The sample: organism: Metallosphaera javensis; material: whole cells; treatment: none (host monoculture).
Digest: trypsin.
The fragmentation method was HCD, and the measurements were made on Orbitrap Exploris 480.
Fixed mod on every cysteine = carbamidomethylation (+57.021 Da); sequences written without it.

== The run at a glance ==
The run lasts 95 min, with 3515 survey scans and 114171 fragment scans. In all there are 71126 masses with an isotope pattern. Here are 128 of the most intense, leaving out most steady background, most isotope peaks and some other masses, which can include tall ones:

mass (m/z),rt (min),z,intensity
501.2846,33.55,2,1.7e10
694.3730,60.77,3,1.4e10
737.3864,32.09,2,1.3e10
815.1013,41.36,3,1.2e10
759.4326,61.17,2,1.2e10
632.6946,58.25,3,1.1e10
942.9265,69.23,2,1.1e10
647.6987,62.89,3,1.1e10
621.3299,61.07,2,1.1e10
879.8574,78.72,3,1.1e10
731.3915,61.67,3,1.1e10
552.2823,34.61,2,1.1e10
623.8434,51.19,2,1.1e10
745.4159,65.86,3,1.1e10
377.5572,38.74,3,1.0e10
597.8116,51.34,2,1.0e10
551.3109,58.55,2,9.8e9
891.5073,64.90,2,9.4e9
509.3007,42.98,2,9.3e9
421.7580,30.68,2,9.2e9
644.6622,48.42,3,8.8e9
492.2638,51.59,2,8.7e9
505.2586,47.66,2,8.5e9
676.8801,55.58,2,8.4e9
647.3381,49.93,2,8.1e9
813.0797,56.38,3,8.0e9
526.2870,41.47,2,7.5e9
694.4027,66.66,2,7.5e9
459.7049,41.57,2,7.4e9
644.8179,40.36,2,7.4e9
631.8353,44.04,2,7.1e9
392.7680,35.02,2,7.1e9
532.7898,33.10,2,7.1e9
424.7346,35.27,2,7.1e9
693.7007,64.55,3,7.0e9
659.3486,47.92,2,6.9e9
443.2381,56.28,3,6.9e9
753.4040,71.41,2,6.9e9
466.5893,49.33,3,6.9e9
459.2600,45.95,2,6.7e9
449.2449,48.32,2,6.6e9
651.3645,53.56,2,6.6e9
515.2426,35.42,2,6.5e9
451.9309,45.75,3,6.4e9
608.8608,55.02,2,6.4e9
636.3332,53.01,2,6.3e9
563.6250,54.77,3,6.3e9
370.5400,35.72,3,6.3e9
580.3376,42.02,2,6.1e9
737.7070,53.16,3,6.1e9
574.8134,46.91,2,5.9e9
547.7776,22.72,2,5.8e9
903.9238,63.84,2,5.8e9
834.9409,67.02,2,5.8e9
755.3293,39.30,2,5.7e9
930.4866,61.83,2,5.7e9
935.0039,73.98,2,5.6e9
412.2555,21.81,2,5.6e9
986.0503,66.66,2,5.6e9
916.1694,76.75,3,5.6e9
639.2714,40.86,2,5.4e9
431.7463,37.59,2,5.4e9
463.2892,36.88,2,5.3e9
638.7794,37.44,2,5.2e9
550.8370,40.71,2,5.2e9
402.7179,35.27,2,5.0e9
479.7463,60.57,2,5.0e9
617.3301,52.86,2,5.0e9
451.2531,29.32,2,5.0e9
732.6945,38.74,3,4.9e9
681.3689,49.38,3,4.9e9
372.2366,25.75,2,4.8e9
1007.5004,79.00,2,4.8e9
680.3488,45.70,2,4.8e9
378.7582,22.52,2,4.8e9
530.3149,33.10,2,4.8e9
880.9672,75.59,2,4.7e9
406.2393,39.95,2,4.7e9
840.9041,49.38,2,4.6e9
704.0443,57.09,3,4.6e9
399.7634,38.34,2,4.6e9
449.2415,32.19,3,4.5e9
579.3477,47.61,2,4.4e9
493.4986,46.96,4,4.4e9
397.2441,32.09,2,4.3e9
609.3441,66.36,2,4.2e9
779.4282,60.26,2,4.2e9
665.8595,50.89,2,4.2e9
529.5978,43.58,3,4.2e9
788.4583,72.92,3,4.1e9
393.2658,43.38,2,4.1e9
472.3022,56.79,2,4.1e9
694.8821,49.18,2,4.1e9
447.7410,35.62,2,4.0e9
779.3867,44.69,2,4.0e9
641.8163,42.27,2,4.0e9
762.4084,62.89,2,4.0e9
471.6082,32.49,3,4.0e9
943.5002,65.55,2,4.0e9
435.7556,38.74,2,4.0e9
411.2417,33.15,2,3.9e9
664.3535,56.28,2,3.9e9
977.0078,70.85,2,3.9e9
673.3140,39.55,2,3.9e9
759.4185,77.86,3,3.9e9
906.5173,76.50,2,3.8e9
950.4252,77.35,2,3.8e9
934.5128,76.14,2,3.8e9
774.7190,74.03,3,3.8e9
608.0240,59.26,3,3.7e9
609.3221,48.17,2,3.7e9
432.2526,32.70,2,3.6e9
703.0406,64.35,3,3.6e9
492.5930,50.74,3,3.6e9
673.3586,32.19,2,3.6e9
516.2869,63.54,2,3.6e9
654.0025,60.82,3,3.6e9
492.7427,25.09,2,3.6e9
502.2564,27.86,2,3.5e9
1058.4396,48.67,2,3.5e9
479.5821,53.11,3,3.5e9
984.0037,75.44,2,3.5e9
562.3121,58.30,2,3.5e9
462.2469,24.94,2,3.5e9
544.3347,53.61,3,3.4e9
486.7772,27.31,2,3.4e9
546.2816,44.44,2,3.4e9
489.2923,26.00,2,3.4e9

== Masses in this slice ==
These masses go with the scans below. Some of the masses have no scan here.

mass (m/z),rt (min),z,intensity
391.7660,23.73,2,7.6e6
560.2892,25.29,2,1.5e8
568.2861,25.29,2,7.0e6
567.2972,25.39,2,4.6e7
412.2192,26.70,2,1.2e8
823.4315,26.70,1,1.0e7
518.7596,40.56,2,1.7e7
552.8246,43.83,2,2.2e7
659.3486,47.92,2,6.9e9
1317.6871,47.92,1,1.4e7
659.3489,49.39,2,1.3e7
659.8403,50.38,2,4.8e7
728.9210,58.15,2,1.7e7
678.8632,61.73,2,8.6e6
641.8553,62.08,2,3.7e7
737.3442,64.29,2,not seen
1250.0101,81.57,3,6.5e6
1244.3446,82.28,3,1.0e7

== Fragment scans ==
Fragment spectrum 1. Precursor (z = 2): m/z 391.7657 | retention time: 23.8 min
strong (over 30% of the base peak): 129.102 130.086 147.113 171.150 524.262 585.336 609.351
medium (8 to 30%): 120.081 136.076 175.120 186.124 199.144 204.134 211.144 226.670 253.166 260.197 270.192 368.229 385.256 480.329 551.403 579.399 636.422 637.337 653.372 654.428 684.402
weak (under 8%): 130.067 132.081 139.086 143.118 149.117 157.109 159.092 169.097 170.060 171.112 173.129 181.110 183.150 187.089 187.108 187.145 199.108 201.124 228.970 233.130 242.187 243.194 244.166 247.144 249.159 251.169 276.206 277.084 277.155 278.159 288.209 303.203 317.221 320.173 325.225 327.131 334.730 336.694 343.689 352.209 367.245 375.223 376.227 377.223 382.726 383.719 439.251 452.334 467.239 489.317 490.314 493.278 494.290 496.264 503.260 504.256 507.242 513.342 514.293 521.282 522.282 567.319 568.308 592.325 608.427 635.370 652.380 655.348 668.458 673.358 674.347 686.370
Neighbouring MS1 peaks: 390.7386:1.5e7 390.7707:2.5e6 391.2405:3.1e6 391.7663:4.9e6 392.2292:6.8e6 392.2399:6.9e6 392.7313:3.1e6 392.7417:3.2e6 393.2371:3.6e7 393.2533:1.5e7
Peak assignments:
y1-H2O+: 129.10
y1-NH3+: 130.09
y1+: 147.11
y2-H2O+: 186.12
y2-NH3+: 187.11
y2+: 204.13
b2-NH3+: 253.17
b2+: 270.19
y3+: 303.20
b3+: 367.25
a4+: 452.33
b4+: 480.33
y5+: 513.34
a5+: 551.40
b5+: 579.40
a6+: 608.43
b6+: 636.42
Peptide: RIPLVGK
How sure: 60%
Not ruled out: nothing close

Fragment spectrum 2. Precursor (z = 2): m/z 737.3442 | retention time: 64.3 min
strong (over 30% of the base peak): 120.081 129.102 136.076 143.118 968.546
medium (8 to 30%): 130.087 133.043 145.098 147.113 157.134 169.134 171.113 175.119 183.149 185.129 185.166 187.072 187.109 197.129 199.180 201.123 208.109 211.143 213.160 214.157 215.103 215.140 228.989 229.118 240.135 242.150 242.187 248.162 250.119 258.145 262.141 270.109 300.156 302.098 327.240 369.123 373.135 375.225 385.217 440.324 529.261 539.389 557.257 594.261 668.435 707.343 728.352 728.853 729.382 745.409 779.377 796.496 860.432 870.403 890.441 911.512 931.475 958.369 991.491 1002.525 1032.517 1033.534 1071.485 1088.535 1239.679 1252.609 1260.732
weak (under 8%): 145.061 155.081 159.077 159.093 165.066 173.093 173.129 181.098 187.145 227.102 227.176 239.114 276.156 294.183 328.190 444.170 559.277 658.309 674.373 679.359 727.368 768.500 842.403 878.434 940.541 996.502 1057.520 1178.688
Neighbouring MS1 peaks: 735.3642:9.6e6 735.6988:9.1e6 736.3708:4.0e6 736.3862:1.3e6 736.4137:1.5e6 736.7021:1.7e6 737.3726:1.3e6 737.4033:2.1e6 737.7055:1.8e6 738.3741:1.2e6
Peak assignments:
y1-H2O+: 129.10
y1-NH3+: 130.09
imm. C(cam): 133.04
imm. Y: 136.08
y1+: 147.11
b2-H2O+: 208.11
y2+: 248.16
b3-NH3+: 369.12
y3+: 385.22
y6+: 727.37
p-H2O++: 728.35
p-H2O++ isotope: 728.85
y7+: 890.44
b8-H2O+: 958.37
y8+: 991.49
y9+: 1088.54
Peptide: QPCPTYNDIHTK
How sure: 95%
Not ruled out: nothing close

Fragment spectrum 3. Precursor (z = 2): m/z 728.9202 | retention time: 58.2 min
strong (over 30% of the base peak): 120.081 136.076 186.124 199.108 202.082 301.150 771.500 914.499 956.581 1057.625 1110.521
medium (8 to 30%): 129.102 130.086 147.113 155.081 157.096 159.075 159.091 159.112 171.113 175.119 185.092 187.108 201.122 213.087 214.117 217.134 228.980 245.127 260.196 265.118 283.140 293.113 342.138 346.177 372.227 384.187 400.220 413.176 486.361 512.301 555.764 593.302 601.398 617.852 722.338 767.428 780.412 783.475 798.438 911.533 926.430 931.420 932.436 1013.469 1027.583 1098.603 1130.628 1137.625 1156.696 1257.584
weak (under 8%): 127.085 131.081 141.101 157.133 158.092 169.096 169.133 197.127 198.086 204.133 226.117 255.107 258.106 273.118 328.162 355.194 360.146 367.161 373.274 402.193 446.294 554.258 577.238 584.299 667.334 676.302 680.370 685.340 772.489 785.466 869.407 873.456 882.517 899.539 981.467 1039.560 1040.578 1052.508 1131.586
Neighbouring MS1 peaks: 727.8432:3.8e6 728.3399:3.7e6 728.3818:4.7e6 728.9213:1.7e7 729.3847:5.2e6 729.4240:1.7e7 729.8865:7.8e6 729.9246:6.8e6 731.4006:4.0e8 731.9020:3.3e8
Peak assignments:
y1-H2O+: 129.10
y1-NH3+: 130.09
y1+: 147.11
a2+: 159.11
b2-H2O+: 169.10
b2+: 187.11
y2+: 260.20
b3-H2O+: 283.14
b3+: 301.15
a4+: 372.23
b4+: 400.22
y4+: 486.36
y5+: 601.40
y7+: 771.50
y8-NH3+: 882.52
y9+: 956.58
y10+: 1057.63
y11+: 1156.70
Peptide: VSNVTGQGLN[+0.9840]LLIK
How sure: 98%
Not ruled out: nothing close

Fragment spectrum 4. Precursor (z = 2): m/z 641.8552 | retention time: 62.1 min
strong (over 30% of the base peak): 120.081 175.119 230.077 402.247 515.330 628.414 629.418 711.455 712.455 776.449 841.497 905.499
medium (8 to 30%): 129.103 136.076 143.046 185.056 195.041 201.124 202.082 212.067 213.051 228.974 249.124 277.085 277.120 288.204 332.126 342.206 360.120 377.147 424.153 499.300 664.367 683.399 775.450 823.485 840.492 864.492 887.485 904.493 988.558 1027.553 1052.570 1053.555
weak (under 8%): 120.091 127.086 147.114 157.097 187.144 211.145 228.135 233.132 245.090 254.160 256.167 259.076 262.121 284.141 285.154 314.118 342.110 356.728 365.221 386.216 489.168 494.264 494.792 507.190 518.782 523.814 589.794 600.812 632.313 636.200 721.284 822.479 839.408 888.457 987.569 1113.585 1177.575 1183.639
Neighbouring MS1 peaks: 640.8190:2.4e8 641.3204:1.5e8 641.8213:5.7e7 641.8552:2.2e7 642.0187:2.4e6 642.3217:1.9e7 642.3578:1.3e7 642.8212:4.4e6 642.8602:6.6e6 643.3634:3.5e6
Peak assignments:
imm. F: 120.08
a2+: 129.10
imm. Y: 136.08
y1+: 147.11
b2+: 157.10
y2-NH3+: 201.12
b3+: 256.17
y3+: 365.22
y4+: 494.26
y6+: 664.37
y8+: 864.49
y9+: 1027.55
y11+: 1183.64
Peptide: VGVYSLAVEFAK
How sure: 90%
Not ruled out: nothing close
Looks chimeric with: DNFEM[+15.9949]IINLR, 2+, precursor 640.82. Ions: y1+ 175.12, b2+ 230.08, y2+ 288.20, b3+ 377.15, y3+ 402.25, y4+ 515.33, y6+ 775.45, y7+ 904.49

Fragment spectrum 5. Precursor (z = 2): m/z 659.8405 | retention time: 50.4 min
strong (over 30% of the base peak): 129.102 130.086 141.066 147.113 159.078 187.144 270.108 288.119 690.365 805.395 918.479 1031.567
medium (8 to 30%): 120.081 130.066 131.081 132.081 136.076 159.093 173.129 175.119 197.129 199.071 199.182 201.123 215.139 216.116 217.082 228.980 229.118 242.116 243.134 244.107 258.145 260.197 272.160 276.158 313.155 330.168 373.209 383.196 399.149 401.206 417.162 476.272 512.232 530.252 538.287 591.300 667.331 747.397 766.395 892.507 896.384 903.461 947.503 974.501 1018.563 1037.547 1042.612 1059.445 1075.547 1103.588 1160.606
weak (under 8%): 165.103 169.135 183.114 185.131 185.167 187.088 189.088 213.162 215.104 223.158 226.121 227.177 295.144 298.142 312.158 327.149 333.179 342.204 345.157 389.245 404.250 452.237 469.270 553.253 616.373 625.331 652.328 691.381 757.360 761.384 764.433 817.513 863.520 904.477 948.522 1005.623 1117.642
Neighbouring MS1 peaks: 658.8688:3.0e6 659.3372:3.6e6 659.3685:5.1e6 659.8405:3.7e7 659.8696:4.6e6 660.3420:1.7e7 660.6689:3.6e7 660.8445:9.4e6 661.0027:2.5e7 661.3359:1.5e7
Peak assignments:
y1-H2O+: 129.10
y1-NH3+: 130.09
a2+: 131.08
b2-H2O+: 141.07
y1+: 147.11
b2+: 159.08
int. SI-CO: 173.13
int. SI-H2O: 183.11
int. SQ[+0.9840]-CO: 189.09
int. SQ[+0.9840]-H2O: 199.07
int. LL-CO: 199.18
int. SI: 201.12
int. DV: 215.10
int. Q[+0.9840]L-CO: 215.14
int. SQ[+0.9840]: 217.08
int. LL: 227.18
int. LD: 229.12
int. Q[+0.9840]L: 243.13
y2-H2O+: 258.15
b3-H2O+: 270.11
y2+: 276.16
b3+: 288.12
int. SQ[+0.9840]L-H2O: 312.16
int. SQ[+0.9840]L: 330.17
int. LLD: 342.20
a4+: 373.21
b4-H2O+: 383.20
y3+: 389.25
b4+: 401.21
int. DVDS: 417.16
y4+: 476.27
y5+: 591.30
y6+: 690.37
y7+: 805.40
y8+: 918.48
y9+: 1031.57
y10+: 1160.61
Peptide: ASQ[+0.9840]LLDVDSIEK
How sure: 99%
Not ruled out: nothing close

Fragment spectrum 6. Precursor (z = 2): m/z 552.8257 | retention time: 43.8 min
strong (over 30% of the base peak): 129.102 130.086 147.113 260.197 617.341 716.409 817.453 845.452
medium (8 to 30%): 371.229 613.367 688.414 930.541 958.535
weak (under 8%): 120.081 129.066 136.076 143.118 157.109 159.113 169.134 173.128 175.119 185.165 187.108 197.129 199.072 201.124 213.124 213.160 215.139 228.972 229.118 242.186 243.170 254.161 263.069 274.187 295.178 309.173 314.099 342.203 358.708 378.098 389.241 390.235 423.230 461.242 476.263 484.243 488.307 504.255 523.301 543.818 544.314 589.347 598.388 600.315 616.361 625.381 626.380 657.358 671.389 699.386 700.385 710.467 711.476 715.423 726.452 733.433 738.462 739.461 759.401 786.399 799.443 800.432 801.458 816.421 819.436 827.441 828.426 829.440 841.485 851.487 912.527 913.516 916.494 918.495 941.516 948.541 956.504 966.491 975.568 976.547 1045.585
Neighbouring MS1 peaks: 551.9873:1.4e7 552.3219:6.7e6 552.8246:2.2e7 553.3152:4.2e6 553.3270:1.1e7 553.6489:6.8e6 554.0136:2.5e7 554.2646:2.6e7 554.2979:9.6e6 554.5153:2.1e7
Peak assignments:
y1-H2O+: 129.10
y1-NH3+: 130.09
imm. Y: 136.08
y1+: 147.11
int. LV-CO: 185.17
int. VE-CO: 201.12
int. LV: 213.16
int. VE: 229.12
y2-H2O+: 242.19
y2-NH3+: 243.17
b2+: 254.16
y2+: 260.20
b5++: 309.17
int. LVE: 342.20
b6++: 358.71
y3-H2O+: 371.23
y3+: 389.24
b7++: 423.23
int. PSYL: 461.24
a4+: 476.26
y4+: 488.31
b4+: 504.26
p-H2O++: 543.82
p-NH3++: 544.31
a5+: 589.35
b5-NH3+: 600.32
b5+: 617.34
a6+: 688.41
b6-NH3+: 699.39
b6+: 716.41
a7+: 817.45
b7-H2O+: 827.44
b7-NH3+: 828.43
b7+: 845.45
y7+: 851.49
a8+: 930.54
b8-NH3+: 941.52
y8+: 948.54
b8+: 958.54
Peptide: RPSYLVELK
How sure: 99%
Not ruled out: nothing close

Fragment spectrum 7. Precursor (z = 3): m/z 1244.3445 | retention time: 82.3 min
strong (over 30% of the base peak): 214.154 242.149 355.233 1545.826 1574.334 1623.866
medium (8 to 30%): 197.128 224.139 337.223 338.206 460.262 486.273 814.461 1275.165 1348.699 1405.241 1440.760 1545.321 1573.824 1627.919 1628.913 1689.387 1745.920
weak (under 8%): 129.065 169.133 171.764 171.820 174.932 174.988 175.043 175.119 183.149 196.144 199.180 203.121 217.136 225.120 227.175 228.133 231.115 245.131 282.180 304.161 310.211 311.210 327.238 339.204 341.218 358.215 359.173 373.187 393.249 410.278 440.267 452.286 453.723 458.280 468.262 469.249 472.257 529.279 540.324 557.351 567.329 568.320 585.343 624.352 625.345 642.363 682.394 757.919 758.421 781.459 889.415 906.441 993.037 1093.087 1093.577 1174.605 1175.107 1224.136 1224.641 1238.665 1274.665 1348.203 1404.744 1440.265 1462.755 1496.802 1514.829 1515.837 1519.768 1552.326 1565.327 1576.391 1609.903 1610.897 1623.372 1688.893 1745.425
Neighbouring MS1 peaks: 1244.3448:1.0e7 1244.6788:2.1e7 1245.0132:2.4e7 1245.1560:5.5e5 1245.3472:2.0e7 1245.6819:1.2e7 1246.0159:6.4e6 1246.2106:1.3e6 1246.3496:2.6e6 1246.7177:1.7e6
Peak assignments:
y1+: 175.12
int. LI-CO: 199.18
int. MV-CO: 203.12
a2+: 214.15
int. IM-CO: 217.14
b2-H2O+: 224.14
b2-NH3+: 225.12
int. LI: 227.18
int. MV: 231.12
b2+: 242.15
int. IM: 245.13
int. PLA: 282.18
y2+: 304.16
a3+: 327.24
b3-H2O+: 337.22
b3-NH3+: 338.21
int. GPLA: 339.20
b3+: 355.23
int. LIM: 358.22
y7++: 453.72
a4+: 458.28
y3+: 460.26
b4-H2O+: 468.26
b4-NH3+: 469.25
b4+: 486.27
a5+: 557.35
b5-H2O+: 567.33
b5-NH3+: 568.32
b5+: 585.34
b6-H2O+: 624.35
b6+: 642.36
y13++: 757.92
y13++ isotope: 758.42
y14++: 814.46
y7-NH3+: 889.42
y7+: 906.44
y17++: 993.04
y20++: 1174.61
y20++ isotope: 1175.11
y21++: 1224.14
y21++ isotope: 1224.64
p-NH3+++: 1238.67
y22++: 1274.67
y22++ isotope: 1275.17
y23++: 1348.20
y23++ isotope: 1348.70
y24++: 1404.74
y24++ isotope: 1405.24
y25++: 1440.27
y26++: 1496.80
y13+: 1514.83
y13+ isotope: 1515.84
y27++: 1545.32
y27++ isotope: 1545.83
y28-NH3++: 1565.33
y14-H2O+: 1609.90
y14-NH3+: 1610.90
y29++: 1623.37
y14+: 1627.92
y14+ isotope: 1628.91
y30++: 1688.89
y31++: 1745.43
Peptide: QLIMVGPLALFTVYAEIEDLPATILLPYADRER
How sure: 99%
Not ruled out: nothing close

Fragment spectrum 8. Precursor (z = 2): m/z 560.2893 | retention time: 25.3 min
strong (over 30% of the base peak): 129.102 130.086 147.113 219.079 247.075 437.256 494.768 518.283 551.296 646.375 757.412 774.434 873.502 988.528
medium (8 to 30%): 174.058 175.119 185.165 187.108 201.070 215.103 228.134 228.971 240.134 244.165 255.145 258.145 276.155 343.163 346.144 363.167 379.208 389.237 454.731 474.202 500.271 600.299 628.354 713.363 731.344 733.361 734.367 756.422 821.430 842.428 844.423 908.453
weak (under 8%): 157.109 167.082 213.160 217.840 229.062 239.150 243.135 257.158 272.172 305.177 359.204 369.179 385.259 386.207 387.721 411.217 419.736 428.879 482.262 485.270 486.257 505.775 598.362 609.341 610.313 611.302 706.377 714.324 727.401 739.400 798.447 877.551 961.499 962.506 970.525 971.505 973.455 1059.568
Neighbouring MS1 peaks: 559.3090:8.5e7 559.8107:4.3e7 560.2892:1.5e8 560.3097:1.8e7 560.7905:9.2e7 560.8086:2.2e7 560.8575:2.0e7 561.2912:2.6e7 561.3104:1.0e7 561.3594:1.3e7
Peak assignments:
y1-H2O+: 129.10
y1-NH3+: 130.09
y1+: 147.11
int. DV-CO: 187.11
int. DV: 215.10
a2+: 219.08
int. VQ: 228.13
b2-H2O+: 229.06
int. EL: 243.14
b2+: 247.08
y2-H2O+: 258.15
y2+: 276.16
int. DVQ: 343.16
b3+: 346.14
y6-NH3++: 379.21
y6++: 387.72
y3+: 389.24
y7++: 437.26
b4+: 474.20
int. VQKE: 485.27
y8-NH3++: 486.26
y8++: 494.77
y4-H2O+: 500.27
y4+: 518.28
y5+: 646.38
b6+: 731.34
y6-H2O+: 756.42
y6-NH3+: 757.41
y6+: 774.43
b7+: 844.42
y7+: 873.50
y8-H2O+: 970.53
y8-NH3+: 971.51
y8+: 988.53
Peptide: MDVQKELEK
How sure: 99%
Not ruled out: nothing close

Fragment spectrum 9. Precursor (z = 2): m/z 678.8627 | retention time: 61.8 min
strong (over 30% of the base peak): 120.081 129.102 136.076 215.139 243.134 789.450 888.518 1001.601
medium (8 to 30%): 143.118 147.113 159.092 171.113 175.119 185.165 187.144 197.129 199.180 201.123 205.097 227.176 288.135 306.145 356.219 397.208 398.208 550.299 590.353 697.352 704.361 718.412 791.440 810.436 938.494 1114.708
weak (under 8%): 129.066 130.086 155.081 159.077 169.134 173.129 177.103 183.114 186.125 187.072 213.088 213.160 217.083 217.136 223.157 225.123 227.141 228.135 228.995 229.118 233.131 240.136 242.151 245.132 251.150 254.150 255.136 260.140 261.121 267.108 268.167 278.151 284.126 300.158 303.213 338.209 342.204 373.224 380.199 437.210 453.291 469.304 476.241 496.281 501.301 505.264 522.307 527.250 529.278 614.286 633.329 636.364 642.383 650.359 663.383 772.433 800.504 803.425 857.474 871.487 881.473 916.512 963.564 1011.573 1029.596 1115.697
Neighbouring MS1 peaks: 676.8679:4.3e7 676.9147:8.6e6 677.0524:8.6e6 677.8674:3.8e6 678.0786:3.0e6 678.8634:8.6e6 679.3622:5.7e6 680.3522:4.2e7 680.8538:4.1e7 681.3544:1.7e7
Peak assignments:
imm. F: 120.08
a2+: 177.10
b2+: 205.10
int. LGA: 242.15
y2-H2O+: 243.13
a3+: 278.15
b3-H2O+: 288.14
int. GIE: 300.16
b3+: 306.15
y3+: 398.21
y4+: 527.25
b6-H2O+: 529.28
y6+: 697.35
y7+: 810.44
y8+: 881.47
y9+: 938.49
Peptide: FGTLGALGIEHIE
How sure: 99%
Not ruled out: nothing close

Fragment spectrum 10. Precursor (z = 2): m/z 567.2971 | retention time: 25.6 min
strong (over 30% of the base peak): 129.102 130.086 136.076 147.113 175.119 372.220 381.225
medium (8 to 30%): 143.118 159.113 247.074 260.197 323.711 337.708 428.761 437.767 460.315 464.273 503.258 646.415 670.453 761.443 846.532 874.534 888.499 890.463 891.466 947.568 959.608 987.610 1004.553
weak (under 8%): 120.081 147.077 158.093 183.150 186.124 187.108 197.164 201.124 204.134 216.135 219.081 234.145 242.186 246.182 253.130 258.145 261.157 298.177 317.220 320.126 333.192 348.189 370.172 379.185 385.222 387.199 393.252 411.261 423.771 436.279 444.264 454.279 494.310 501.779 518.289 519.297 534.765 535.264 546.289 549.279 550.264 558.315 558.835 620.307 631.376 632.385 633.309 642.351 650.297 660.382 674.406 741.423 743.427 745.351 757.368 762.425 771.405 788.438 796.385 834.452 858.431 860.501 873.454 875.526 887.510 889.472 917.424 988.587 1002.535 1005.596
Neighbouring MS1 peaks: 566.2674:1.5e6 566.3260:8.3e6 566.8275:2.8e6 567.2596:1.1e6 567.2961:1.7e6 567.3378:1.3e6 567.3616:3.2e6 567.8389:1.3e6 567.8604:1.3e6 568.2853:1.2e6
Relative to scan 8, the neutral mass is about 14.02 Da heavier. Shared peaks include that scan's b2+, y1+ and y4+. Shifted by that mass: that scan's b6+ to 745.35, b7+ to 858.43, y5+ to 660.38, y6+ to 788.44, y7+ to 887.51.
Peak assignments:
y1-H2O+: 129.10
y1-NH3+: 130.09
y1+: 147.11
a2+: 219.08
b2+: 247.07
y2-H2O+: 258.15
y3-NH3+: 372.22
y7++: 444.26
y8++: 501.78
y4+: 518.29
y5+: 660.38
b6+: 745.35
y6+: 788.44
b7+: 858.43
y7+: 887.51
y8+: 1002.54
Peptide: MDVQK[+14.0157]ELEK
How sure: 80%
Not ruled out: MDVQKE[+14.0157]LEK, 10%
The peaks do not settle the modification site.

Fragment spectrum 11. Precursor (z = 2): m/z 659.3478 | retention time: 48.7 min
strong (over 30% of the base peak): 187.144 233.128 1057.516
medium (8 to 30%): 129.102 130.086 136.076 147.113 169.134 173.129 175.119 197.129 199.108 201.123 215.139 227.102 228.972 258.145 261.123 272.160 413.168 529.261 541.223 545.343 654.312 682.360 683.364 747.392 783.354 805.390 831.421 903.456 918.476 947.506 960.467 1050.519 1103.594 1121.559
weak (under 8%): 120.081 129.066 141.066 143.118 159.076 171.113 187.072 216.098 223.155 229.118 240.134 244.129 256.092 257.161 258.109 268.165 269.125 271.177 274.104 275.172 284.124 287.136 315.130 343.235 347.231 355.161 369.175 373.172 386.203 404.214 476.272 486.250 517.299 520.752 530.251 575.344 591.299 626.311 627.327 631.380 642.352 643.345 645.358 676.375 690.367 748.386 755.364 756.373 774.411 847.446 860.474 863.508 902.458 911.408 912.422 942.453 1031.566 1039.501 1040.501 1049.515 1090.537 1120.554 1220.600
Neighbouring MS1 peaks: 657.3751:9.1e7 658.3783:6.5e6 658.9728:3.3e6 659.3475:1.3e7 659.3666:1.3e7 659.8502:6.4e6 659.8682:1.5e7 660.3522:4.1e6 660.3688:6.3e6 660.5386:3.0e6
Relative to scan 5, this peptide measures about 0.99 Da lighter. The peaks in common include that scan's b2+, y1+, y4+, y5+, y6+, y7+, y8+ and y9+. Shifted by that mass: scan 5's b3+ to 287.14.
Peak assignments:
y1-H2O+: 129.10
y1-NH3+: 130.09
b2-H2O+: 141.07
y1+: 147.11
b2+: 159.08
y2-H2O+: 258.15
b3-H2O+: 269.13
b3+: 287.14
y4+: 476.27
y5+: 591.30
y6+: 690.37
y7+: 805.39
b9-NH3+: 912.42
y8+: 918.48
y9+: 1031.57
Peptide: ASQLLDVDSIEK
How sure: 80%
Not ruled out: AQSLLDVDSIEK, 10%
Different peptides fit this precursor.

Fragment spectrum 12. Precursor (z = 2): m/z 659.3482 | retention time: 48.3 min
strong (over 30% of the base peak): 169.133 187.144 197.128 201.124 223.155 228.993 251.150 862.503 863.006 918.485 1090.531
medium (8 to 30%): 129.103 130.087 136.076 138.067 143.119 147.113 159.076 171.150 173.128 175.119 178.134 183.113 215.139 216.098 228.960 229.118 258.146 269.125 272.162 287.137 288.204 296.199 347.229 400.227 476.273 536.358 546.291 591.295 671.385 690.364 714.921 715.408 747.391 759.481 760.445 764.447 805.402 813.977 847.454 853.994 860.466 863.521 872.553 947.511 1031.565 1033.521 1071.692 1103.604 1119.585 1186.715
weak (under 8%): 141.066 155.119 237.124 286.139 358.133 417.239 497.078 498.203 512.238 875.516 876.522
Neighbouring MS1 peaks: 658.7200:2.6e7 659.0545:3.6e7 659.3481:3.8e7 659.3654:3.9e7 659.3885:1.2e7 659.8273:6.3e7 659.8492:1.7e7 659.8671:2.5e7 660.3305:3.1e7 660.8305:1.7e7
Against scan 5, this peptide measures about 0.98 Da lighter. Shared peaks include scan 5's b2+, y1+, y4+, y5+, y6+, y7+, y8+ and y9+. Moved by the same mass: scan 5's b3+ to 287.14.
Peak assignments:
y1-H2O+: 129.10
y1-NH3+: 130.09
b2-H2O+: 141.07
y1+: 147.11
b2+: 159.08
y2-H2O+: 258.15
b3-H2O+: 269.13
b3+: 287.14
y4+: 476.27
y5+: 591.30
y6+: 690.36
y7+: 805.40
y8+: 918.49
y9+: 1031.57
Peptide: ASQLLDVDSIEK
How sure: 90%
Not ruled out: nothing close

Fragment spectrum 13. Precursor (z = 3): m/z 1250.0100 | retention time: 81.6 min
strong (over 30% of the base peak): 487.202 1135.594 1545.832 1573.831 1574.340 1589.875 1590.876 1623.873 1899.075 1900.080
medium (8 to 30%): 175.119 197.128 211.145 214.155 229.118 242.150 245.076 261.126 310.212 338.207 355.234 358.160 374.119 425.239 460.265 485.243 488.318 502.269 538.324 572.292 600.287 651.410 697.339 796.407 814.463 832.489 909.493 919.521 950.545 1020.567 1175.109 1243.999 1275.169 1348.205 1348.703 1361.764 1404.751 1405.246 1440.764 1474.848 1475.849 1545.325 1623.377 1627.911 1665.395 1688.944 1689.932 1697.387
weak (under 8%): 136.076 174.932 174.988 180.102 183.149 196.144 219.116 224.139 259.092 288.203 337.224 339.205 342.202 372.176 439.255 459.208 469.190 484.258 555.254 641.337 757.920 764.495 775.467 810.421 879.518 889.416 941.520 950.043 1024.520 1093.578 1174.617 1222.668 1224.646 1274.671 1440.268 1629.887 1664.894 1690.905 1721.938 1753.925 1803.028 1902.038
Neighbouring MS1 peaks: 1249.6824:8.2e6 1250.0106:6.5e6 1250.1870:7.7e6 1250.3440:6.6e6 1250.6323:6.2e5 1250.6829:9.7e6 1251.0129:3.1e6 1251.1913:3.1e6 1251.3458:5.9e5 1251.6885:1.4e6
Peak assignments:
imm. Y: 136.08
y1+: 175.12
a2+: 214.16
b2-H2O+: 224.14
b2+: 242.15
b3-H2O+: 337.22
b3-NH3+: 338.21
int. GPLA: 339.21
b3+: 355.23
int. IED: 358.16
int. EIE: 372.18
y3+: 460.27
b4-H2O+: 484.26
b4-NH3+: 485.24
int. EIED: 487.20
b4+: 502.27
b6-NH3+: 641.34
y13++: 757.92
y14++: 814.46
y7-NH3+: 889.42
y20++: 1174.62
y20++ isotope: 1175.11
p-NH3+++: 1244.00
y22++: 1274.67
y22++ isotope: 1275.17
y23++: 1348.21
y23++ isotope: 1348.70
y24++: 1404.75
y24++ isotope: 1405.25
y25++: 1440.27
y25++ isotope: 1440.76
y27++: 1545.33
b14-NH3+: 1545.83
y28++: 1573.83
y28++ isotope: 1574.34
y29++: 1623.38
y29++ isotope: 1623.87
y14+: 1627.91
Peptide: QLIM[+15.9949]VGPLALFTVYAEIEDLPATILLPYADRER picked at isotope +1
How sure: 90%
Not ruled out: nothing close

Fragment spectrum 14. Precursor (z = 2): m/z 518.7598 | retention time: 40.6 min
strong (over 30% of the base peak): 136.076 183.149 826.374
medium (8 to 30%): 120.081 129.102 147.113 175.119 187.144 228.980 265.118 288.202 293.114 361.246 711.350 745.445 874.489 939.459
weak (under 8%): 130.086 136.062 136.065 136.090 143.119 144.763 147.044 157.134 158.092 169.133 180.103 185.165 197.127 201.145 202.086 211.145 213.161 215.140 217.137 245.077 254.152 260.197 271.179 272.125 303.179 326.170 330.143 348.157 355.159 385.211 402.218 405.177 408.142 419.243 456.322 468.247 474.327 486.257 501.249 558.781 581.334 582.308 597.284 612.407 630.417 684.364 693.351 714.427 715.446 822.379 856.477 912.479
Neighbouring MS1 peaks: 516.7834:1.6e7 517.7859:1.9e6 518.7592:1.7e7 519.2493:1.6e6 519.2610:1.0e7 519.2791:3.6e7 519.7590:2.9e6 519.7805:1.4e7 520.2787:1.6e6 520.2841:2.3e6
Peak assignments:
imm. Y: 136.08
y1-NH3+: 158.09
y1+: 175.12
a2+: 183.15
b2+: 211.15
int. DE: 245.08
int. EY-CO: 265.12
y2-NH3+: 271.18
y2+: 288.20
int. EY: 293.11
b3+: 326.17
y3-NH3+: 402.22
y6-NH3++: 405.18
int. DEY: 408.14
y3+: 419.24
y4+: 582.31
y5+: 711.35
y6+: 826.37
y7+: 939.46
Peptide: PIDEYMIR
How sure: 99%
Not ruled out: nothing close

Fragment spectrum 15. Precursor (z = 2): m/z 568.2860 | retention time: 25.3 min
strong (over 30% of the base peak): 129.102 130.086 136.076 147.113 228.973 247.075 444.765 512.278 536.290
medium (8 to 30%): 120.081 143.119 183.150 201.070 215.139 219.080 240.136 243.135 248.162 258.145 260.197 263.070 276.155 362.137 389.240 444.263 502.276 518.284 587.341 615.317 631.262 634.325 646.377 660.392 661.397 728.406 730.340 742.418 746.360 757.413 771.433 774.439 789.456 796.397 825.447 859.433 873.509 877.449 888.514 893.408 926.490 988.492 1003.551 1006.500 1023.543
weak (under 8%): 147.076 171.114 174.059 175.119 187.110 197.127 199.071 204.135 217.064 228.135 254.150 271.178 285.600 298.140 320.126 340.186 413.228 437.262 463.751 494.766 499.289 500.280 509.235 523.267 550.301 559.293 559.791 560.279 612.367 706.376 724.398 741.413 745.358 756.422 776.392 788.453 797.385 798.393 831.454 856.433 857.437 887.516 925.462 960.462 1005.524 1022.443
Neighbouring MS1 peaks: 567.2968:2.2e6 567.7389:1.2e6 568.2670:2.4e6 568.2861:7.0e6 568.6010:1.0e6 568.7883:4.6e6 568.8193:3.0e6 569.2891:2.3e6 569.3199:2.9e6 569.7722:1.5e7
Compared with scan 8, the neutral mass is about 15.99 Da heavier. The peaks in common include that scan's y2+, y3+, y4+, y5+, y6+, y7+, y7++ and y8++. Shifted by that mass: that scan's b2+ to 263.07, b3+ to 362.14.
Peak assignments:
y1-H2O+: 129.10
y1-NH3+: 130.09
y1+: 147.11
b2-CH4SO+: 199.07
y2-H2O+: 258.15
b2+: 263.07
y2+: 276.16
b3-CH4SO+: 298.14
b3+: 362.14
y3+: 389.24
y7++: 437.26
y8++: 494.77
int. QKEL: 499.29
y4-H2O+: 500.28
y4+: 518.28
p-CH4SO++: 536.29
y5+: 646.38
y6-H2O+: 756.42
y6-NH3+: 757.41
y6+: 774.44
y7+: 873.51
b8-CH4SO+: 925.46
Peptide: M[+15.9949]DVQKELEK
How sure: 99%
Not ruled out: nothing close

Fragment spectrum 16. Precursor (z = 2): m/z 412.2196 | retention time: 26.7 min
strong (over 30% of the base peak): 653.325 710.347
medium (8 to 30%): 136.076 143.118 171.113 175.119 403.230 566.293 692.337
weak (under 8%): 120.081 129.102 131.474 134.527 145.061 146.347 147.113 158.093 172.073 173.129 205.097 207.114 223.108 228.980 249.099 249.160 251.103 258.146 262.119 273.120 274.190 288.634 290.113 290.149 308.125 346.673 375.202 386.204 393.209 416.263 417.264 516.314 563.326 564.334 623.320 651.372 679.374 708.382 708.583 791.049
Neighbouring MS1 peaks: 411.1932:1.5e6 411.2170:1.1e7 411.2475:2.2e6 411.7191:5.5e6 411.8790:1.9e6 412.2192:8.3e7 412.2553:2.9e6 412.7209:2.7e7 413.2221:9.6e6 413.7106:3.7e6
Peak assignments:
imm. Y: 136.08
a2+: 143.12
int. GS: 145.06
y1-NH3+: 158.09
b2+: 171.11
y1+: 175.12
int. SY-CO: 223.11
int. SY: 251.10
b3+: 258.15
y2-NH3+: 273.12
int. GSY-H2O: 290.11
y2+: 290.15
int. GSY: 308.13
y6-H2O++: 346.67
y3-NH3+: 386.20
y3+: 403.23
y4+: 566.29
y5+: 653.33
y6-H2O+: 692.34
y6+: 710.35
Peptide: IGSYLDR
How sure: 95%
Not ruled out: nothing close

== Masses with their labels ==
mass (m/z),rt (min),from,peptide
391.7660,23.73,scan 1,RIPLVGK (uncertain)
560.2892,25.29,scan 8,MDVQKELEK
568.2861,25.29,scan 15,M[+15.9949]DVQKELEK
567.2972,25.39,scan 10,MDVQK[+14.0157]ELEK (site uncertain)
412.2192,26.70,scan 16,IGSYLDR
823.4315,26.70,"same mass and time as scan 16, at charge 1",IGSYLDR
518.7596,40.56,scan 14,PIDEYMIR
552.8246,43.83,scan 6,RPSYLVELK
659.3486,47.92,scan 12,ASQLLDVDSIEK
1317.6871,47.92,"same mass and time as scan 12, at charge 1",ASQLLDVDSIEK
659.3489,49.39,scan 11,ASQLLDVDSIEK (uncertain)
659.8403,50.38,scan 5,ASQ[+0.9840]LLDVDSIEK
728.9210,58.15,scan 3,VSNVTGQGLN[+0.9840]LLIK
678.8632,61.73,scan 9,FGTLGALGIEHIE
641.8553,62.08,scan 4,VGVYSLAVEFAK
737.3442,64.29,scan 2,QPCPTYNDIHTK
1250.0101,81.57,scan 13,QLIM[+15.9949]VGPLALFTVYAEIEDLPATILLPYADRER picked at isotope +1
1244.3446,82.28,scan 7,QLIMVGPLALFTVYAEIEDLPATILLPYADRER